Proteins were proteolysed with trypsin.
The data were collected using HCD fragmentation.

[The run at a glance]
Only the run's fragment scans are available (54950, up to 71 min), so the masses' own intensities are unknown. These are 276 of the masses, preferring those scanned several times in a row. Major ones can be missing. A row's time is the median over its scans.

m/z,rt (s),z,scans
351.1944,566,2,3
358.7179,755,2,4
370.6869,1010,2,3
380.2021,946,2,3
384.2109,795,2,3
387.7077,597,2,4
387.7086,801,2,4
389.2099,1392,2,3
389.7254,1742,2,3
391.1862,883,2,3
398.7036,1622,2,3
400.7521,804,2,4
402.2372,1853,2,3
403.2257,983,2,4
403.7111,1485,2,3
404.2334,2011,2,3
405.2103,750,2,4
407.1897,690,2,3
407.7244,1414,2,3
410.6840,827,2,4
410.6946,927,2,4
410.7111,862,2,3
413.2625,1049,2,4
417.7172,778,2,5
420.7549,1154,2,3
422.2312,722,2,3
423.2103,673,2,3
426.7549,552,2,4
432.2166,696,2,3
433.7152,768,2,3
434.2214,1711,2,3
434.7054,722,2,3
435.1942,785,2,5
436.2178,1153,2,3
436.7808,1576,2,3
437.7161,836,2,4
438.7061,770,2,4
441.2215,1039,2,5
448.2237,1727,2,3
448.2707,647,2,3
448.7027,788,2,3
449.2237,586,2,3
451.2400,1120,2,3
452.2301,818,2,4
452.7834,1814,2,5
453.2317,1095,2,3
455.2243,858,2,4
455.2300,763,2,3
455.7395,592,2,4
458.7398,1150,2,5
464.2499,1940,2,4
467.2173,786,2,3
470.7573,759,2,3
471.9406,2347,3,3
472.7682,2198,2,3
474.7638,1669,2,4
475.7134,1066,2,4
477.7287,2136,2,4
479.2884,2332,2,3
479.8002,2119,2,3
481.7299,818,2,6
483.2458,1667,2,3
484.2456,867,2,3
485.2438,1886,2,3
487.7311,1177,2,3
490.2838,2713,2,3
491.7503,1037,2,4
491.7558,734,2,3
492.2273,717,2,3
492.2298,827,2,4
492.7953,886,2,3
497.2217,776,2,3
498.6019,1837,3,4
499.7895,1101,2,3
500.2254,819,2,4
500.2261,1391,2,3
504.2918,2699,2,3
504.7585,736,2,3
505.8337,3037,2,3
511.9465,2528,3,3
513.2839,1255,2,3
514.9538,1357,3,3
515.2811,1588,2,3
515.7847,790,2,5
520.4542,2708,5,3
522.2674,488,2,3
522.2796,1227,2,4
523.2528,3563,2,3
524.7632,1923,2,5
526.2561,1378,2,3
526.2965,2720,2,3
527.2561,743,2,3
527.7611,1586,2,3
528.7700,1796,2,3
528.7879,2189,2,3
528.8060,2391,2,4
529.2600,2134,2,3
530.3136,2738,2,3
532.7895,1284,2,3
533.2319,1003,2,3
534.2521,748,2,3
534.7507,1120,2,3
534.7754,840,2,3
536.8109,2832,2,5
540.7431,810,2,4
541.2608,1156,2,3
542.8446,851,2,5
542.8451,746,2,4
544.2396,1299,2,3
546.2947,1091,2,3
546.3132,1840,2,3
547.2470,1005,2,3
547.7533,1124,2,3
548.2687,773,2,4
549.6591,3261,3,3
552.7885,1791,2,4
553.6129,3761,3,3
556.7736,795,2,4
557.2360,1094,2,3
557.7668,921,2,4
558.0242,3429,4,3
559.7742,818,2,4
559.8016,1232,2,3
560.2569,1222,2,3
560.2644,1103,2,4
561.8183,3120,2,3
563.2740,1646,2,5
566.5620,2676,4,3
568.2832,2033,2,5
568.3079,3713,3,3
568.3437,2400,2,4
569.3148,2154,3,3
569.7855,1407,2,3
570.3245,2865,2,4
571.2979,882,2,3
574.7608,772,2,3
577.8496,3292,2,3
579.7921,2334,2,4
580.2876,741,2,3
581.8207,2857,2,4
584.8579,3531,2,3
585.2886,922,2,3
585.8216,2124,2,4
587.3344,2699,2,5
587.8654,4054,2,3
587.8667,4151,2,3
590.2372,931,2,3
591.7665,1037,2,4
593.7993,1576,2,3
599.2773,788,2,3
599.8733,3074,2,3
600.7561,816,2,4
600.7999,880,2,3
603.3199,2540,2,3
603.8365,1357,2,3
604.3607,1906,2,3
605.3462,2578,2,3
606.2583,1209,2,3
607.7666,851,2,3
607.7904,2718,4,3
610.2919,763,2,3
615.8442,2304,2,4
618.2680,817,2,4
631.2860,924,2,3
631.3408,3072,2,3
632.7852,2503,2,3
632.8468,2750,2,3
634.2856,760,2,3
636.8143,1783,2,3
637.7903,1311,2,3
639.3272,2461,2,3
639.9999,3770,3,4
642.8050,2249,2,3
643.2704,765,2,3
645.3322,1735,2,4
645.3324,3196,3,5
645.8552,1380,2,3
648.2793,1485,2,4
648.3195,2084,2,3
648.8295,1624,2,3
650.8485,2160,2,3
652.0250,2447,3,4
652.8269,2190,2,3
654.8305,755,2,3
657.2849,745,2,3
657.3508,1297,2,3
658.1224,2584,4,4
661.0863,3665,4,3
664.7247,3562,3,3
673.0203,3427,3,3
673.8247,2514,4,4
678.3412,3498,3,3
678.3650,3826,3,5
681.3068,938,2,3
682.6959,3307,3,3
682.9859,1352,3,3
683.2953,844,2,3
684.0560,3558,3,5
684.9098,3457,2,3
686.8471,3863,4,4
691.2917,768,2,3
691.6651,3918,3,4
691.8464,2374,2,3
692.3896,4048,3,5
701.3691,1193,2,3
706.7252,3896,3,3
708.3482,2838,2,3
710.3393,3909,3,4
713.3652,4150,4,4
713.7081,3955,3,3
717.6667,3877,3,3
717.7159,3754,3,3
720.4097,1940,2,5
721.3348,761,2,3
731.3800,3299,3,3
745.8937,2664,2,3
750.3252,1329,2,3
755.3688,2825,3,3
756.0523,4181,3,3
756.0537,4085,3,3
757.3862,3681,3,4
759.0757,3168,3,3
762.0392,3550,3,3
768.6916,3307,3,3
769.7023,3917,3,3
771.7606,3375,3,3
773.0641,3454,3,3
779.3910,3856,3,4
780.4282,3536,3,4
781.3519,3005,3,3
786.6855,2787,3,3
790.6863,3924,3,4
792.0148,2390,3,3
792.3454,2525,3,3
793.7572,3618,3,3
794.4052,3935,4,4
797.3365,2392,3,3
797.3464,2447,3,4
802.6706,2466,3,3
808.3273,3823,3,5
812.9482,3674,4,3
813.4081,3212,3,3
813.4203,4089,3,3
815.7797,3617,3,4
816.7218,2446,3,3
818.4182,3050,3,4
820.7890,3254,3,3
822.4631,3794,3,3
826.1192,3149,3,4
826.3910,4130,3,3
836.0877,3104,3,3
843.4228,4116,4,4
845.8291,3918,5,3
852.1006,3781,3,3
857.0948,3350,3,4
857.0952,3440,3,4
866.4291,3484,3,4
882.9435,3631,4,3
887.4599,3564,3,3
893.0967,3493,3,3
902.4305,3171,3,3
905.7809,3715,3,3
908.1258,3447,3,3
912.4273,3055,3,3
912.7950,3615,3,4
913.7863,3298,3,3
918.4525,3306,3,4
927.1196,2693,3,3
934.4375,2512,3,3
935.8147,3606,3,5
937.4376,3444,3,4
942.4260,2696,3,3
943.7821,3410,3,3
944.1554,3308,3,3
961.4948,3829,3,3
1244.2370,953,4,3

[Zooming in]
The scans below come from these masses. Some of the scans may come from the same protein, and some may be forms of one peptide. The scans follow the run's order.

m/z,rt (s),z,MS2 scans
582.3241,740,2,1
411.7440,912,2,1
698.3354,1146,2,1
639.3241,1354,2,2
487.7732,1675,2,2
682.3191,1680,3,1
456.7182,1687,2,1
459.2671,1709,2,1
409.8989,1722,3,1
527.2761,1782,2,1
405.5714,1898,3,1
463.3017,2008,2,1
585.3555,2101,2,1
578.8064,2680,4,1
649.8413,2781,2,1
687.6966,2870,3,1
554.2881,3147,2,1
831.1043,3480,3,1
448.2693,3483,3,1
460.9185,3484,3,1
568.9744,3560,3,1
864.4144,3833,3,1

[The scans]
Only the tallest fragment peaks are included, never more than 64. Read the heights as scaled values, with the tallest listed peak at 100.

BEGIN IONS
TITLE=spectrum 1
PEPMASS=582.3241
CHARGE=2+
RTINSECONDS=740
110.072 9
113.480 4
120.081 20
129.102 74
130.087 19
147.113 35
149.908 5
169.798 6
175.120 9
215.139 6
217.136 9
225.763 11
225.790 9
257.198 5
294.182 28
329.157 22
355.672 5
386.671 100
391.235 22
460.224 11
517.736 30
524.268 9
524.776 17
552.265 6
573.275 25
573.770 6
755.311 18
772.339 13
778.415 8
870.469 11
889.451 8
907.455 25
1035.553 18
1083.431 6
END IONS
Ions assigned:
- 147.113: y1 +K
- 294.182: y2 +F
- 778.415: y7
- 907.455: y8 +E
- 1035.553: y9 +K
- 257.198: b2 +KK
- 870.469: b8
- 129.102: y1-H2O
- 130.087: y1-NH3
- 889.451: y8-H2O
- 120.081: immonium F
Assignment: KKEEGNALFK 0.99

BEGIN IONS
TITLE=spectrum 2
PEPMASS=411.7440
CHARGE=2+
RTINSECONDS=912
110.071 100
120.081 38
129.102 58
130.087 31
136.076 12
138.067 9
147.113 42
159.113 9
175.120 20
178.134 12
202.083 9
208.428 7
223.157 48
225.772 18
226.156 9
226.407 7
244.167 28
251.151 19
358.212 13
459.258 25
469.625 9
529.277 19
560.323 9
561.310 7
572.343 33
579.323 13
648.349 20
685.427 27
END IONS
Ions assigned:
- 147.113: y1 +K
- 244.167: y2 +P
- 358.212: y4 +GG
- 459.258: y5 +T
- 572.343: y6 +L
- 685.427: y7 +I
- 251.151: b2 +HI
- 579.323: b6
- 129.102: y1-H2O
- 130.087: y1-NH3
- 226.156: y2-H2O
- 561.310: b6-H2O
- 223.157: a2
- 110.071: immonium H
Assignment: HILTGGPK 0.99

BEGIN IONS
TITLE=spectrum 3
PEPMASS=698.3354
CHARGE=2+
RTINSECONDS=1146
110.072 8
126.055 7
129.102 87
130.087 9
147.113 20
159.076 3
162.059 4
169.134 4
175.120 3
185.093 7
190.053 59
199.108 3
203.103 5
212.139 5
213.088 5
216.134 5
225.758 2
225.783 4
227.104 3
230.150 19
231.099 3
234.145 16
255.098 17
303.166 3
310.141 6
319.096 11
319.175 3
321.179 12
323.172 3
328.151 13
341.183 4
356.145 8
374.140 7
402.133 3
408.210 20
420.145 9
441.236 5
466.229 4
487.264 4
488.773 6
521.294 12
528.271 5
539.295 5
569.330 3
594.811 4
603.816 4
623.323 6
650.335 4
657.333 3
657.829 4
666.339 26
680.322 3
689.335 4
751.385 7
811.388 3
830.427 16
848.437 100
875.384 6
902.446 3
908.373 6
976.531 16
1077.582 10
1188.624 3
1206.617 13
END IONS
Ions assigned:
- 147.113: y1 +K
- 234.145: y2 +S
- 321.179: y3 +S
- 408.210: y4 +S
- 521.294: y5 +I
- 650.335: y6 +E
- 751.385: y7 +T
- 848.437: y8 +P
- 976.531: y9 +K
- 488.773: y9^2
- 1077.582: y10 +T
- 539.295: y10^2
- 1206.617: y11 +E
- 603.816: y11^2
- 190.053: b1 +[+42.0106]-M[+15.9949]
- 319.096: b2 +E
- 420.145: b3 +T
- 875.384: b7
- 129.102: y1-H2O
- 130.087: y1-NH3
- 216.134: y2-H2O
- 303.166: y3-H2O
- 830.427: y8-H2O
- 1188.624: y11-H2O
- 594.811: y11-H2O^2
- 255.098: b2-CH4SO
- 356.145: b3-CH4SO
- 402.133: b3-H2O
- 811.388: b7-CH4SO
- 162.059: a1
- 666.339: precursor-CH4SO^2
- 689.335: precursor-H2O^2
- 199.108: int PT
- 203.103: int ET-CO
- 212.139: int TK-H2O
- 213.088: int ET-H2O
- 230.150: int TK
- 231.099: int ET
- 310.141: int PTE-H2O
- 328.151: int PTE
- 441.236: int PTEI
- 528.271: int PTEIS
Assignment: [+42.0106]-M[+15.9949]ETKPTEISSSK 0.99

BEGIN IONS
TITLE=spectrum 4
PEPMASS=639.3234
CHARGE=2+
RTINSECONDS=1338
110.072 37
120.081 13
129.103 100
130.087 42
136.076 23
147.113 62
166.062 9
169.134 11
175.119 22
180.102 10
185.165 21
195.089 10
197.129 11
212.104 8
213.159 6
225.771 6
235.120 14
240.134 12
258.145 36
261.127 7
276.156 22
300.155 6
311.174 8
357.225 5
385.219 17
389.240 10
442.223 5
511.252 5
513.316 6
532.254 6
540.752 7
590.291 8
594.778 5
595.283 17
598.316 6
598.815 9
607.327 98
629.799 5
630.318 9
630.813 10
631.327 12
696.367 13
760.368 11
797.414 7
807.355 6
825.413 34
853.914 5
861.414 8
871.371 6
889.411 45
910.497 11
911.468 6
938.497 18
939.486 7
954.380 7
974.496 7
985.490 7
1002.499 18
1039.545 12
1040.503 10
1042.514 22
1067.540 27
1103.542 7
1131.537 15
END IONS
Ions assigned:
- 147.113: y1 +K
- 276.156: y2 +E
- 389.240: y3 +L
- 385.219: b3 +RID
- 532.254: b4 +M[+15.9949]
- 631.327: b5 +V
- 760.368: b6 +E
- 889.411: b7 +E
- 1002.499: b8 +L
- 1131.537: b9 +E
- 129.103: y1-H2O
- 130.087: y1-NH3
- 258.145: y2-H2O
- 696.367: b6-CH4SO
- 825.413: b7-CH4SO
- 938.497: b8-CH4SO
- 1067.540: b9-CH4SO
- 357.225: a3
- 861.414: a7
- 974.496: a8
- 1103.542: a9
- 607.327: precursor-CH4SO^2
- 630.318: precursor-H2O^2
- 630.813: precursor-NH3^2
Assignment: RIDM[+15.9949]VEELEK 0.99

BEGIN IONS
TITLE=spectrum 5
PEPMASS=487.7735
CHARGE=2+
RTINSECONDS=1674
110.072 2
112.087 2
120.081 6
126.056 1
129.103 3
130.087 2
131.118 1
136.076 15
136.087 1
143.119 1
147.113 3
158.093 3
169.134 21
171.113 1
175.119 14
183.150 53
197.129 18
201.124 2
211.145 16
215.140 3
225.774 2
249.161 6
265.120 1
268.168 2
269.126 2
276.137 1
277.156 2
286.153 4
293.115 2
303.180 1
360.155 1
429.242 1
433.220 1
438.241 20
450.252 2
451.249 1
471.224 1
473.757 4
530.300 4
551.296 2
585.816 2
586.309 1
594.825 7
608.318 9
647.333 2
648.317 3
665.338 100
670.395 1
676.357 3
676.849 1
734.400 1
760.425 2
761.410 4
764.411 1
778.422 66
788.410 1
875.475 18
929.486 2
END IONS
Ions assigned:
- 175.119: y1 +R
- 303.180: y2 +Q
- 450.252: y3 +F
- 551.296: y4 +T
- 608.318: y5 +G
- 665.338: y6 +G
- 778.422: y7 +L
- 875.475: y8 +P
- 438.241: y8^2
- 197.129: b2 +VP
- 158.093: y1-NH3
- 286.153: y2-NH3
- 433.220: y3-NH3
- 647.333: y6-H2O
- 648.317: y6-NH3
- 169.134: a2
- 143.119: int LG-CO
- 171.113: int LG
- 183.150: int PL-CO
- 211.145: int PL
- 268.168: int PLG
- 276.137: int FQ
- 112.087: immonium R-NH3
- 120.081: immonium F
Assignment: VPLGGTFQR 0.99

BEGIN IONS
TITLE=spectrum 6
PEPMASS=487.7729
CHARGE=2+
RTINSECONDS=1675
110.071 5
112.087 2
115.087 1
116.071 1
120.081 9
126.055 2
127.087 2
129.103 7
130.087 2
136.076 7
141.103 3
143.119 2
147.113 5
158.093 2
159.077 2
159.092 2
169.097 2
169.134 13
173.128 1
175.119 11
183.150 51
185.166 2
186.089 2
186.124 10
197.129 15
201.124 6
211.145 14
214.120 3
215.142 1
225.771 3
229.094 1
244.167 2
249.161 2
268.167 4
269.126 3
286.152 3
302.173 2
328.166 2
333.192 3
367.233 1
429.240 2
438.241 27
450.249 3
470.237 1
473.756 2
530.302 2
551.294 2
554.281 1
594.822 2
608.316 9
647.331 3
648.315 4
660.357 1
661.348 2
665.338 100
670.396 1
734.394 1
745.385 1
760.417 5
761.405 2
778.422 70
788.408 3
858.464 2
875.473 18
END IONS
The same precursor as scan 5 and at about the same time. Recurring here: that scan's y1, y3, y4, y5, y6, y7, y8 and y8^2.
Ions assigned:
- 175.119: y1 +R
- 450.249: y3 +FQ
- 551.294: y4 +T
- 608.316: y5 +G
- 665.338: y6 +G
- 778.422: y7 +L
- 875.473: y8 +P
- 438.241: y8^2
- 197.129: b2 +VP
- 367.233: b4 +LG
- 158.093: y1-NH3
- 286.152: y2-NH3
- 647.331: y6-H2O
- 648.315: y6-NH3
- 760.417: y7-H2O
- 429.240: y8-H2O^2
- 169.134: a2
- 159.077: int GT
- 183.150: int PL-CO
- 211.145: int PL
- 268.167: int PLG
- 112.087: immonium R-NH3
- 120.081: immonium F
Assignment: VPLGGTFQR 0.99

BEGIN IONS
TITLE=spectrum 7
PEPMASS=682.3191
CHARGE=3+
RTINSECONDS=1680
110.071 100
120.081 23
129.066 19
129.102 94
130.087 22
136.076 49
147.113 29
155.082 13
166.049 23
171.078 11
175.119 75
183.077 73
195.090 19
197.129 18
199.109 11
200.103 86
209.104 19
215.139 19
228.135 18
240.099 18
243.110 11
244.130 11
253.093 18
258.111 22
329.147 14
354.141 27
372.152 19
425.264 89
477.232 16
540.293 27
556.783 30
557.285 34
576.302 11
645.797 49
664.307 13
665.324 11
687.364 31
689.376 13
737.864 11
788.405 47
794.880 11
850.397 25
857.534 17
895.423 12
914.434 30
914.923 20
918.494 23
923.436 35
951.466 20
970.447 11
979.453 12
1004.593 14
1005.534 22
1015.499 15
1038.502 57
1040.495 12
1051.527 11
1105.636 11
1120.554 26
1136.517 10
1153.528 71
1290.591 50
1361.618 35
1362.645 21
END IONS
Ions assigned:
- 175.119: y1 +R
- 425.264: y3 +HL
- 540.293: y4 +D
- 687.364: y5 +F
- 788.405: y6 +T
- 951.466: y7 +Y
- 1038.502: y8 +S
- 1153.528: y9 +D
- 1290.591: y10 +H
- 645.797: y10^2
- 1361.618: y11 +A
- 737.864: y12^2 +L
- 794.880: y13^2 +N
- 923.436: y15^2 +EQ
- 200.103: b2 +AQ
- 329.147: b3 +E
- 1136.517: y9-NH3
- 850.397: y14-NH3^2
- 914.434: y15-H2O^2
- 914.923: y15-NH3^2
- 183.077: b2-NH3
- 209.104: int AH
- 228.135: int NL
- 240.099: int QE-H2O
- 243.110: int QN
- 253.093: int HD
- 258.111: int QE
- 354.141: int EQN-H2O
- 372.152: int EQN
- 110.071: immonium H
- 120.081: immonium F
- 136.076: immonium Y
Assignment: AQEQNLAHDSYTFDHLR 0.99

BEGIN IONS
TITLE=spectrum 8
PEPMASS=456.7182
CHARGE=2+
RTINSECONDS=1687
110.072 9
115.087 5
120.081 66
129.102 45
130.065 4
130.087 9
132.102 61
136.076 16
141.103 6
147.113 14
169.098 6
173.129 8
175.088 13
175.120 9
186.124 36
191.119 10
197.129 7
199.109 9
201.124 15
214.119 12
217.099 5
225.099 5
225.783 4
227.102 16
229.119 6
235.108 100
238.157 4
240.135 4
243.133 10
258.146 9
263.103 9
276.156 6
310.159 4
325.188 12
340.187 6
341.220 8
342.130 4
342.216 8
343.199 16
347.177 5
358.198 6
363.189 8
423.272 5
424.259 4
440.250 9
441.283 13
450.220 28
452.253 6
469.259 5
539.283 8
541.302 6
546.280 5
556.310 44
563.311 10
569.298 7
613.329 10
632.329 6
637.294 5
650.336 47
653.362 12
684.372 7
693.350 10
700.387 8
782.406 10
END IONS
Ions assigned:
- 147.113: y1 +K
- 276.156: y2 +E
- 363.189: y3 +S
- 450.220: y4 +S
- 563.311: y5 +L
- 650.336: y6 +S
- 263.103: b2 +DF
- 637.294: b6
- 129.102: y1-H2O
- 130.087: y1-NH3
- 258.146: y2-H2O
- 217.099: y4-NH3^2
- 546.280: y5-NH3
- 632.329: y6-H2O
- 235.108: a2
- 120.081: immonium F
Assignment: DFSLSSEK 0.99

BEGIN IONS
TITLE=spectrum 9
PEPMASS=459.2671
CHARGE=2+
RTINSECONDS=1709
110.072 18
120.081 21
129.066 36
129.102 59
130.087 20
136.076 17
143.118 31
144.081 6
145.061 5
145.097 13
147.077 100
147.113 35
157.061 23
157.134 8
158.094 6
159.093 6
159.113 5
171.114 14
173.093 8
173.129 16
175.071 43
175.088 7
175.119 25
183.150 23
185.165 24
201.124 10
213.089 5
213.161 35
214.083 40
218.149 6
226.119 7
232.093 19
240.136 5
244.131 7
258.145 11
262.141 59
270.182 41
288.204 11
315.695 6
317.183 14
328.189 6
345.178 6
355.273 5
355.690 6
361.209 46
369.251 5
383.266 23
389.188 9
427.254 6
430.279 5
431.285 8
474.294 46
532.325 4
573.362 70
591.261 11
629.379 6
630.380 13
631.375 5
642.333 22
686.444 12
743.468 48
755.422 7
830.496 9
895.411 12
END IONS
Ions assigned:
- 147.113: y1 +K
- 262.141: y2 +D
- 361.209: y3 +V
- 474.294: y4 +L
- 573.362: y5 +V
- 686.444: y6 +I
- 743.468: y7 +G
- 830.496: y8 +S
- 175.071: b2 +SS
- 232.093: b3 +G
- 345.178: b4 +I
- 129.102: y1-H2O
- 130.087: y1-NH3
- 244.131: y2-H2O
- 157.061: b2-H2O
- 214.083: b3-H2O
- 147.077: a2
- 317.183: a4
- 143.118: int GI-CO
- 145.061: int SG
- 171.114: int GI
- 185.165: int IV-CO
- 213.161: int IV
- 240.136: int SGI-H2O
- 258.145: int SGI
- 270.182: int GIV
- 328.189: int LVD
- 383.266: int GIVL
- 427.254: int VLVD
Assignment: SSGIVLVDK 0.99

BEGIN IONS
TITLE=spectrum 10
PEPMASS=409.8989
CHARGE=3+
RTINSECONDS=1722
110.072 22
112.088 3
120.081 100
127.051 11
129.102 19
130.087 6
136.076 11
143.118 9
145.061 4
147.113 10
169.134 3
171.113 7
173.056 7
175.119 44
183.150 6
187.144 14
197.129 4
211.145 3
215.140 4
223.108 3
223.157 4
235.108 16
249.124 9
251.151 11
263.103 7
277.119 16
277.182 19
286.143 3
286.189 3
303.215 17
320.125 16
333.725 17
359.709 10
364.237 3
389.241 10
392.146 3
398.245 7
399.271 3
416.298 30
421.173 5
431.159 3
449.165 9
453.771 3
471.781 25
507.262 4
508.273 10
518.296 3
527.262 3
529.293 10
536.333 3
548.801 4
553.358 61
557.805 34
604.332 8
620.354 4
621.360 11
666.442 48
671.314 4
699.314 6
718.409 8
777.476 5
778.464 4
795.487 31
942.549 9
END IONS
Ions assigned:
- 175.119: y1 +R
- 303.215: y2 +K
- 416.298: y3 +L
- 553.358: y4 +H
- 277.182: y4^2
- 666.442: y5 +L
- 333.725: y5^2
- 795.487: y6 +E
- 398.245: y6^2
- 942.549: y7 +F
- 471.781: y7^2
- 529.293: y8^2 +D
- 557.805: y9^2 +G
- 171.113: b2 +IG
- 286.143: b3 +D
- 286.189: y2-NH3
- 399.271: y3-NH3
- 536.333: y4-NH3
- 777.476: y6-H2O
- 778.464: y6-NH3
- 389.241: y6-H2O^2
- 548.801: y9-H2O^2
- 143.118: a2
- 145.061: int GD-CO
- 173.056: int GD
- 223.157: int LH-CO
- 235.108: int DF-CO
- 249.124: int FE-CO
- 251.151: int LH
- 263.103: int DF
- 277.119: int FE
- 320.125: int GDF
- 364.237: int LHL
- 392.146: int DFE
- 449.165: int GDFE
- 527.262: int FELH
- 110.072: immonium H
- 112.088: immonium R-NH3
- 120.081: immonium F
Assignment: IGDFELHLKR 0.99

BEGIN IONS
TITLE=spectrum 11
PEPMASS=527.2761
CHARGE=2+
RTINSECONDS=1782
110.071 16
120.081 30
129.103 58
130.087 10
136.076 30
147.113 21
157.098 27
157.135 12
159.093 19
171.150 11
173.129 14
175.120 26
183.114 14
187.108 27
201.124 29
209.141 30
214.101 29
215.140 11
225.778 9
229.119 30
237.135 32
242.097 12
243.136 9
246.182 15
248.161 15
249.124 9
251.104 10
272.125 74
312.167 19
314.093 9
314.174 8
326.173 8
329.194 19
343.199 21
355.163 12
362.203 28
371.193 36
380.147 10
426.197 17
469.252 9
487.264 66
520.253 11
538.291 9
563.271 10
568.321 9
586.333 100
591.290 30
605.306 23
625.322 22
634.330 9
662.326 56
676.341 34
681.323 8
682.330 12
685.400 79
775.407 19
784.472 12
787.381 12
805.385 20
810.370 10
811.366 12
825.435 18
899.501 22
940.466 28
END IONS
Ions assigned:
- 147.113: y1 +K
- 246.182: y2 +V
- 538.291: y4 +YE
- 625.322: y5 +S
- 825.435: y7 +SI
- 940.466: y8 +D
- 229.119: b2 +LD
- 129.103: y1-H2O
- 130.087: y1-NH3
- 201.124: a2
- 136.076: immonium Y
Assignment: LDSISYEVK 0.90
Likely co-fragmented peptide: HVPEGAALEAGWNTK [z=3] - b2 237.135, y2 248.161, y3 362.203, b5 520.253, b6 591.290, y5 605.306, b7 662.326, y6 676.341, y7 805.385

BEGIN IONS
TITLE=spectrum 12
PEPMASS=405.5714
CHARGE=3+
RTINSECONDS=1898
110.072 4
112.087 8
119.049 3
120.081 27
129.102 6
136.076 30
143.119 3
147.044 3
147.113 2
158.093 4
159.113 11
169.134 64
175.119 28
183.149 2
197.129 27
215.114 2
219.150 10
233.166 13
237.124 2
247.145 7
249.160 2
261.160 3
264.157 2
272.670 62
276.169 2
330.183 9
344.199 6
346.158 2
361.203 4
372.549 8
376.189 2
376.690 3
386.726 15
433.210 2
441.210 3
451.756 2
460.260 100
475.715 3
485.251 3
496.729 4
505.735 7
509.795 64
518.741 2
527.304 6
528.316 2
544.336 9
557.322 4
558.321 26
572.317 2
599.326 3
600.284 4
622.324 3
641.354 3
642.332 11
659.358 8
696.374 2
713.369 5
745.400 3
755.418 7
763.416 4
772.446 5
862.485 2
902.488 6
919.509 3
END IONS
Ions assigned:
- 175.119: y1 +R
- 460.260: y4 +AVD
- 772.446: y6 +RR
- 386.726: y6^2
- 557.322: y9^2 +PFP
- 197.129: b2 +VP
- 344.199: b3 +F
- 158.093: y1-NH3
- 599.326: y5-NH3
- 755.418: y6-NH3
- 169.134: a2
- 112.087: immonium R-NH3
- 120.081: immonium F
Assignment: VPFPRRAVDR as its M+2 isotope 0.95

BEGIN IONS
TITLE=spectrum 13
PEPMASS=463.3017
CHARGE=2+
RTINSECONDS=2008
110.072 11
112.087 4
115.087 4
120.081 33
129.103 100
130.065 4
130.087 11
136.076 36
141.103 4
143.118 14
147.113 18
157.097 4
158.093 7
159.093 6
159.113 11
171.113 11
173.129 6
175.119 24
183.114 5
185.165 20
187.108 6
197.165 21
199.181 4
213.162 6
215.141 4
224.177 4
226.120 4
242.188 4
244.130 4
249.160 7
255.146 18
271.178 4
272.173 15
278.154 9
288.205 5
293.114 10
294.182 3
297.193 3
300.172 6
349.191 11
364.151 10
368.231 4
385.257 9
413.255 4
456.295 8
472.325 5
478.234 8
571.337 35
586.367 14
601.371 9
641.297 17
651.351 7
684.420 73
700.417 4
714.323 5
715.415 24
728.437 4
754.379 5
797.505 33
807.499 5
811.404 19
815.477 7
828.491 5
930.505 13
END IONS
Ions assigned:
- 175.119: y1 +R
- 272.173: y2 +P
- 385.257: y3 +L
- 571.337: y4 +W
- 684.420: y5 +I
- 797.505: y6 +I
- 242.188: b2 +KI
- 271.178: b4^2 +IW
- 158.093: y1-NH3
- 255.146: y2-NH3
- 368.231: y3-NH3
- 224.177: b2-H2O
- 413.255: int IIW
- 112.087: immonium R-NH3
- 159.093: immonium W
Assignment: KIIWLPR 0.95

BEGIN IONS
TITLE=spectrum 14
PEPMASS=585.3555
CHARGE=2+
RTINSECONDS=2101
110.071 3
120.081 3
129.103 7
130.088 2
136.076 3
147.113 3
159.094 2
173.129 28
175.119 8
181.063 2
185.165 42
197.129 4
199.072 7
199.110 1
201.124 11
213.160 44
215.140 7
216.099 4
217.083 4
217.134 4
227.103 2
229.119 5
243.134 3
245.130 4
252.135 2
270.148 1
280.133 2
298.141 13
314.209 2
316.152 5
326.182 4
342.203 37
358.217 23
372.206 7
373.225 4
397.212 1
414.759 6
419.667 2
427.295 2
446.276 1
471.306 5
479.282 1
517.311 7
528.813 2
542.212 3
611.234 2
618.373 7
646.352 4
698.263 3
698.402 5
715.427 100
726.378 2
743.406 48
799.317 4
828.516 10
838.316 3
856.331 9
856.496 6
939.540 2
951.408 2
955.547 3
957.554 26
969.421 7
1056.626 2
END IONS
Ions assigned:
- 175.119: y1 +R
- 471.306: y4 +KPA
- 618.373: y5 +F
- 715.427: y6 +P
- 358.217: y6^2
- 828.516: y7 +I
- 414.759: y7^2
- 957.554: y8 +E
- 479.282: y8^2
- 1056.626: y9 +V
- 528.813: y9^2
- 213.160: b2 +LV
- 342.203: b3 +E
- 326.182: y3-NH3
- 698.402: y6-NH3
- 939.540: y8-H2O
- 185.165: a2
- 314.209: a3
- 201.124: int VE-CO
- 215.140: int EI-CO
- 217.134: int PF-CO
- 229.119: int VE
- 243.134: int EI
- 245.130: int PF
- 373.225: int PFK
- 120.081: immonium F
Assignment: LVEIPFKPAR 0.99
Likely co-fragmented peptide: ESVLPEAVTAR [z=2] - b2 217.083, b3 316.152, y4 446.276, y5 517.311, y6 646.352, y7 743.406, y8 856.496

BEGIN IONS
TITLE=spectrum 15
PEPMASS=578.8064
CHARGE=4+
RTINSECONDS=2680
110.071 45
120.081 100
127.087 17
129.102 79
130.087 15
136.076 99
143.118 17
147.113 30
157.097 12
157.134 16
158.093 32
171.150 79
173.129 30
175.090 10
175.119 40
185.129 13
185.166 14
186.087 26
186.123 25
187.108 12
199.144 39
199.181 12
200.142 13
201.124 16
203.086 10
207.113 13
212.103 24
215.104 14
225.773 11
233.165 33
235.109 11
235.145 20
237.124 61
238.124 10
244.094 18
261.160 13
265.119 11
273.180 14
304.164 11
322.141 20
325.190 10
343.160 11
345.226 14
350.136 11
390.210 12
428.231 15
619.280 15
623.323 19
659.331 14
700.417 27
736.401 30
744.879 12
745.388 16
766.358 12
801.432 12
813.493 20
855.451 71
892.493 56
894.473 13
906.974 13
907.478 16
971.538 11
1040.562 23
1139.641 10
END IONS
Ions assigned:
- 175.119: y1 +R
- 304.164: y2 +E
- 659.331: y5 +FHA
- 855.451: y7 +PV
- 428.231: y7^2
- 1040.562: y9 +GK
- 1139.641: y10 +V
- 744.879: y13^2 +ADY
- 801.432: y14^2 +L
- 906.974: y16^2 +PN
- 199.144: b2 +VV
- 158.093: y1-NH3
- 171.150: a2
- 325.190: int PNL
- 350.136: int ADY
- 110.071: immonium H
- 120.081: immonium F
- 136.076: immonium Y
- 907.478: y16^2 isotope
Assignment: VVVDSPNLADYVGKPVFHAER 0.99

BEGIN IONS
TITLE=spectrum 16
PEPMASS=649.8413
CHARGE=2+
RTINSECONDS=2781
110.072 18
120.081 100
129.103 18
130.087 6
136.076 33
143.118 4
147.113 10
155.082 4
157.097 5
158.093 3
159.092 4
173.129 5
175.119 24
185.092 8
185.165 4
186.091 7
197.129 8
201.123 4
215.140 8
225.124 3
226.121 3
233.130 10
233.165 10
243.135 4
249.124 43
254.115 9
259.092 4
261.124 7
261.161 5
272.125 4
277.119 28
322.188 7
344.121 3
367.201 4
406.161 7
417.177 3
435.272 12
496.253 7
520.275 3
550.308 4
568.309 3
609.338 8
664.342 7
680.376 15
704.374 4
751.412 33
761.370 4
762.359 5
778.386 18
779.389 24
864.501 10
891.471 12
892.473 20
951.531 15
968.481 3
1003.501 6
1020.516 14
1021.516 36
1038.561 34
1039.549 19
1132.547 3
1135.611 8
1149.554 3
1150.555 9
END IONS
Ions assigned:
- 175.119: y1 +R
- 496.253: y4 +SFS
- 609.338: y5 +L
- 680.376: y6 +A
- 751.412: y7 +A
- 864.501: y8 +I
- 951.531: y9 +S
- 1038.561: y10 +S
- 1135.611: y11 +P
- 568.309: y11^2
- 261.124: b2 +YP
- 158.093: y1-NH3
- 367.201: y7-H2O^2
- 417.177: b4-H2O
- 233.130: a2
- 157.097: int PS-CO
- 173.129: int SI-CO
- 185.092: int PS
- 201.123: int SI
- 254.115: int PSS-H2O
- 272.125: int PSS
- 120.081: immonium F
- 136.076: immonium Y
Assignment: YPSSIAALSFSR 0.99

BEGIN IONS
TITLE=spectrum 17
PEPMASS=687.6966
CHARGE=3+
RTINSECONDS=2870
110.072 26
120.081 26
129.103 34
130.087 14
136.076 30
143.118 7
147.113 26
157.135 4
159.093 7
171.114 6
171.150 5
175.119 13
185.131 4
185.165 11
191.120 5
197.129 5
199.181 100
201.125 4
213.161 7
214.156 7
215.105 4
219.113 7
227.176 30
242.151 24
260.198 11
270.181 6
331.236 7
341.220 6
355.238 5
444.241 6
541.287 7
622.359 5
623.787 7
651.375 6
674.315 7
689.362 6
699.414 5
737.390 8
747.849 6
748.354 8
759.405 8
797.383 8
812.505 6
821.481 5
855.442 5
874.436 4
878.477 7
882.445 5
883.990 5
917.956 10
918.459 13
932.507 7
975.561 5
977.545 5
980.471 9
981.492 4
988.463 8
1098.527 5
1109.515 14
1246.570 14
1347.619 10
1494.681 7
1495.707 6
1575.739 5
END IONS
Ions assigned:
- 147.113: y1 +K
- 260.198: y2 +L
- 331.236: y3 +A
- 737.390: y6 +YNE
- 980.471: y8 +QD
- 1109.515: y9 +E
- 1246.570: y10 +H
- 623.787: y10^2
- 1347.619: y11 +T
- 674.315: y11^2
- 1494.681: y12 +F
- 747.849: y12^2
- 797.383: y13^2 +V
- 882.445: y15^2 +GI
- 917.956: y16^2 +A
- 227.176: b2 +LI
- 355.238: b4 +AG
- 129.103: y1-H2O
- 130.087: y1-NH3
- 1575.739: y13-H2O
- 199.181: a2
- 143.118: int GI-CO
- 157.135: int IA-CO
- 171.114: int GI
- 185.131: int IA
- 185.165: int IV-CO
- 213.161: int IV
- 242.151: int IAG
- 270.181: int GIV
- 341.220: int AGIV
- 110.072: immonium H
- 120.081: immonium F
- 136.076: immonium Y
- 748.354: y12^2 isotope
- 918.459: y16^2 isotope
Assignment: LIAGIVFTHEQDYNEALK 0.99

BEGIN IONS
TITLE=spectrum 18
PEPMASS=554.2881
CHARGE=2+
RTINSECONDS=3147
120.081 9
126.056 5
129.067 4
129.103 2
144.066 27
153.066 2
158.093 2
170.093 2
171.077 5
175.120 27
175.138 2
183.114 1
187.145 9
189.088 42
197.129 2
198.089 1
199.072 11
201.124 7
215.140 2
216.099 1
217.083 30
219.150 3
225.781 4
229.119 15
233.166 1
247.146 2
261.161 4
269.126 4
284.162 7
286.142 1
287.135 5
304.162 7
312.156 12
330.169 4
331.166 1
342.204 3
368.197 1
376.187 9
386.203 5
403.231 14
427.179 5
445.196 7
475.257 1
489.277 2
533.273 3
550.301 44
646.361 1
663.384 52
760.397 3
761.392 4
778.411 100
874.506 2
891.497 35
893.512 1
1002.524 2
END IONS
Ions assigned:
- 175.120: y1 +R
- 304.162: y2 +E
- 403.231: y3 +V
- 550.301: y4 +F
- 663.384: y5 +L
- 778.411: y6 +D
- 891.497: y7 +I
- 217.083: b2 +DT
- 330.169: b3 +I
- 445.196: b4 +D
- 158.093: y1-NH3
- 287.135: y2-NH3
- 386.203: y3-NH3
- 533.273: y4-NH3
- 646.361: y5-NH3
- 760.397: y6-H2O
- 761.392: y6-NH3
- 199.072: b2-H2O
- 312.156: b3-H2O
- 427.179: b4-H2O
- 189.088: a2
- 187.145: int TI-CO
- 197.129: int TI-H2O
- 201.124: int ID-CO
- 215.140: int TI
- 219.150: int FV-CO
- 229.119: int ID
- 233.166: int LF-CO
- 247.146: int FV
- 261.161: int LF
- 342.204: int IDL
- 376.187: int DLF
- 475.257: int DLFV
- 120.081: immonium F
Assignment: DTIDLFVER 0.99

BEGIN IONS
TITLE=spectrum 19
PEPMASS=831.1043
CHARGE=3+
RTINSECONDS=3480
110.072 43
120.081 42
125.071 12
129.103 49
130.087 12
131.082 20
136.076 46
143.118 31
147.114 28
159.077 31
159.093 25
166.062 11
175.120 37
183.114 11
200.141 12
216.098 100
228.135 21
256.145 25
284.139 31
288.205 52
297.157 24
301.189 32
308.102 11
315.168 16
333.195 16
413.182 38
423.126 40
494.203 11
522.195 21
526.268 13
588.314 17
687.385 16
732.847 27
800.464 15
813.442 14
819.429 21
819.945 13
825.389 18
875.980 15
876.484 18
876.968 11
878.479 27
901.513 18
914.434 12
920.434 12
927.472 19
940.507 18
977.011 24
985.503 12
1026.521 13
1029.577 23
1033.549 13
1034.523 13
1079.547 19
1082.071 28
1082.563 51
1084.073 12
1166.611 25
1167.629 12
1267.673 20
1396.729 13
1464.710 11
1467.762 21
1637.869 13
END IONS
Ions assigned:
- 175.120: y1 +R
- 288.205: y2 +L
- 588.314: y5 +AND
- 687.385: y6 +V
- 800.464: y7 +L
- 901.513: y8 +T
- 1029.577: y9 +Q
- 1267.673: y11 +TH
- 1396.729: y12 +E
- 1467.762: y13 +A
- 1637.869: y15 +GL
- 819.429: y15^2
- 875.980: y16^2 +L
- 940.507: y17^2 +E
- 1033.549: y18^2 +W
- 1082.071: y19^2 +P
- 159.077: b2 +SA
- 216.098: b3 +G
- 131.082: a2
- 413.182: int PWE
- 526.268: int LPWE
- 110.072: immonium H
- 159.093: immonium W
- 876.484: y16^2 isotope
Assignment: SAGLPWELGLAETHQTLVANDLR 0.99

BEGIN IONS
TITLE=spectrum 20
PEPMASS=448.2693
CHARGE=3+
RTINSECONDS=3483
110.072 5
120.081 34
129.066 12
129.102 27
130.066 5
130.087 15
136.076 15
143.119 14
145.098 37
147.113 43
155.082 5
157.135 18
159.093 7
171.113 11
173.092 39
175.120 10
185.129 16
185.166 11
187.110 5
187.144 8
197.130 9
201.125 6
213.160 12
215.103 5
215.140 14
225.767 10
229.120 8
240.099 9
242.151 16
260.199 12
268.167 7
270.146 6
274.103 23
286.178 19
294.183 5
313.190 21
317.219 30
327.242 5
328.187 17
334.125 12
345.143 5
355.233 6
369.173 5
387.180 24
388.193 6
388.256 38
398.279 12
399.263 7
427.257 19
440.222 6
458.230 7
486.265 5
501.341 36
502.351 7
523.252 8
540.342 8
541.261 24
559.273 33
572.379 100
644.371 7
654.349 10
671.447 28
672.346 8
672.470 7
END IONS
Ions assigned:
- 147.113: y1 +K
- 260.199: y2 +L
- 317.219: y3 +G
- 388.256: y4 +A
- 501.341: y5 +L
- 572.379: y6 +A
- 671.447: y7 +V
- 173.092: b2 +TA
- 286.178: b3 +L
- 559.273: b6 +TGD
- 129.102: y1-H2O
- 130.087: y1-NH3
- 155.082: b2-H2O
- 268.167: b3-H2O
- 541.261: b6-H2O
- 654.349: b7-H2O
- 145.098: a2
- 129.066: int AG
- 143.119: int VA-CO
- 157.135: int AL-CO
- 171.113: int VA
- 185.129: int AL
- 185.166: int IV-CO
- 187.144: int LT-CO
- 197.130: int LT-H2O
- 201.125: int DI-CO
- 213.160: int IV
- 215.140: int LT
- 229.120: int DI
- 242.151: int LAG
- 274.103: int TGD
- 313.190: int ALAG
- 328.187: int DIV
- 355.233: int VALA
Assignment: TALTGDIVALAGLK 0.99

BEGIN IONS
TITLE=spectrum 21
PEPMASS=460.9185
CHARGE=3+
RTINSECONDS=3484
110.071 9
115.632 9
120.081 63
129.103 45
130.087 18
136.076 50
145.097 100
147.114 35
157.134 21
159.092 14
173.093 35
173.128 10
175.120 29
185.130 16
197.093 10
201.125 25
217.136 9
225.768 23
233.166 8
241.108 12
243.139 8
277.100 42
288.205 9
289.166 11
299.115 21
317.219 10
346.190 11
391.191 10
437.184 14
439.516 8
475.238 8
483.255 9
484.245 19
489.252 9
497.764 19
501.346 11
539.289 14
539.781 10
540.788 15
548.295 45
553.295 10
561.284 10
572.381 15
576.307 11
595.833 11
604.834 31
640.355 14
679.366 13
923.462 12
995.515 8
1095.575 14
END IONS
Against scan 20, the neutral mass is about 37.95 Da heavier. Recurring here: that scan's b2, y1, y3, y5 and y6.
Ions assigned:
- 147.114: y1 +K
- 317.219: y3 +GL
- 501.346: y5 +LA
- 572.381: y6 +A
- 497.764: y10^2
- 1095.575: y11 +T
- 548.295: y11^2
- 604.834: y12^2 +L
- 640.355: y13^2 +A
- 173.093: b2 +TA
- 129.103: y1-H2O
- 130.087: y1-NH3
- 489.252: y10-NH3^2
- 539.289: y11-H2O^2
- 539.781: y11-NH3^2
- 595.833: y12-H2O^2
- 145.097: a2
Assignment: TALTGDIVALAGLK with a calcium ion in place of two protons (+37.947 Da); the site is not settled 0.90

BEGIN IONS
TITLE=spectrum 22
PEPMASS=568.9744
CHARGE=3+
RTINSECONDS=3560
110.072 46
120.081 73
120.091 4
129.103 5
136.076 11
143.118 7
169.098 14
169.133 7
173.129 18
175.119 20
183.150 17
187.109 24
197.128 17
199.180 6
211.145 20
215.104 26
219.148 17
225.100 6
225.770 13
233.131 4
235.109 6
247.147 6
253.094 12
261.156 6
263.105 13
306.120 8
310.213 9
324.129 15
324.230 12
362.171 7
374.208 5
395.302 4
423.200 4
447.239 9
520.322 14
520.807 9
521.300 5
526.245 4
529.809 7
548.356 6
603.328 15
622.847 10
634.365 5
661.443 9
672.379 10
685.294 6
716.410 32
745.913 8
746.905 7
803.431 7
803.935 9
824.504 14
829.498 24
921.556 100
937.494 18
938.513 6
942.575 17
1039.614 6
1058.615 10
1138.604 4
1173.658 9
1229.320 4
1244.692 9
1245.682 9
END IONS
Ions assigned:
- 175.119: y1 +R
- 548.356: y4 +FLI
- 661.443: y5 +L
- 824.504: y6 +Y
- 921.556: y7 +P
- 1058.615: y8 +H
- 529.809: y8^2
- 1173.658: y9 +D
- 1244.692: y10 +A
- 622.847: y10^2
- 672.379: y11^2 +V
- 745.913: y12^2 +F
- 803.431: y13^2 +D
- 215.104: b2 +VD
- 362.171: b3 +F
- 521.300: y8-NH3^2
- 187.109: a2
- 219.148: int FV-CO
- 225.100: int DH-CO
- 235.109: int DF-CO
- 247.147: int FV
- 253.094: int DH
- 263.105: int DF
- 324.129: int ADH
- 374.208: int PYL
- 423.200: int VADH
- 634.365: int PYLFL
- 110.072: immonium H
- 120.081: immonium F
- 136.076: immonium Y
- 803.935: y13^2 isotope
Assignment: VDFVADHPYLFLIR 0.99
Likely co-fragmented peptide: VPLILGVWGGK [z=2] - b2 197.128, y3 261.156, b3 310.213, y4 447.239, y6 603.328, y7 716.410, y8 829.498, y9 942.575

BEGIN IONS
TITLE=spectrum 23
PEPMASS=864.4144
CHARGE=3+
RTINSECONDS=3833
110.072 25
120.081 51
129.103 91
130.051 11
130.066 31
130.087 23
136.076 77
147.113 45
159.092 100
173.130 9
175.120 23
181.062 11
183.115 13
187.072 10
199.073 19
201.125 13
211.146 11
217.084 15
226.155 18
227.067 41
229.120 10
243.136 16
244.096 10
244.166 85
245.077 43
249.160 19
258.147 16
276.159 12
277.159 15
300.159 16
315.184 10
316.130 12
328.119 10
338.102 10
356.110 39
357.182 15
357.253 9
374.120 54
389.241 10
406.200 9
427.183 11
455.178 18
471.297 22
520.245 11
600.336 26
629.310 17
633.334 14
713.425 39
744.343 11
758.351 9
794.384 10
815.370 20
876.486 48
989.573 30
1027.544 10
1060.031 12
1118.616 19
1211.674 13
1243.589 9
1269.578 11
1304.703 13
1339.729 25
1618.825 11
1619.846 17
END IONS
Ions assigned:
- 147.113: y1 +K
- 244.166: y2 +P
- 357.253: y3 +L
- 471.297: y4 +N
- 600.336: y5 +E
- 713.425: y6 +L
- 876.486: y7 +Y
- 989.573: y8 +L
- 1118.616: y9 +E
- 1304.703: y10 +W
- 1618.825: y13 +GQE
- 1060.031: y17^2
- 245.077: b2 +ED
- 374.120: b3 +E
- 129.103: y1-H2O
- 130.087: y1-NH3
- 226.155: y2-H2O
- 227.067: b2-H2O
- 356.110: b3-H2O
- 455.178: b4-H2O
- 217.084: a2
- 187.072: int AD
- 201.125: int EV-CO
- 211.146: int LP
- 229.120: int EV
- 243.136: int EL
- 244.096: int EN
- 300.159: int EVA
- 315.184: int WK
- 316.130: int EW
- 357.182: int LEN
- 406.200: int ELY
- 520.245: int YLEN
- 136.076: immonium Y
- 159.092: immonium W
Assignment: EDEVADWKGQEWELYLENLPK 0.99

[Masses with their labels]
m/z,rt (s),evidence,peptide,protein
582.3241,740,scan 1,KKEEGNALFK,FKBP70
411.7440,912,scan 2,HILTGGPK,-
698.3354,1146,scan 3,[+42.0106]-M[+15.9949]ETKPTEISSSK,-
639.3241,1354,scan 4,RIDM[+15.9949]VEELEK,-
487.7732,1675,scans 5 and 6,VPLGGTFQR,-
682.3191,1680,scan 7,AQEQNLAHDSYTFDHLR,-
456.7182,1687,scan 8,DFSLSSEK,-
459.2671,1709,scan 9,SSGIVLVDK,-
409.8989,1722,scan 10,IGDFELHLKR,-
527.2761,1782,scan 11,LDSISYEVK,-
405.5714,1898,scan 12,VPFPRRAVDR as its M+2 isotope,-
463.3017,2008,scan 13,KIIWLPR,-
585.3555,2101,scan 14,LVEIPFKPAR,-
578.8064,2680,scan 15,VVVDSPNLADYVGKPVFHAER,-
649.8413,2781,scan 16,YPSSIAALSFSR,-
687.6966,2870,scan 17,LIAGIVFTHEQDYNEALK,-
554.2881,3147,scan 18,DTIDLFVER,-
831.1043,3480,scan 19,SAGLPWELGLAETHQTLVANDLR,-
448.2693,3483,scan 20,TALTGDIVALAGLK,-
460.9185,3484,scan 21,"TALTGDIVALAGLK and a calcium ion in place of two protons (+37.947 Da), position not fixed by the fragments",-
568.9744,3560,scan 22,VDFVADHPYLFLIR,-
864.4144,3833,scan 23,EDEVADWKGQEWELYLENLPK,-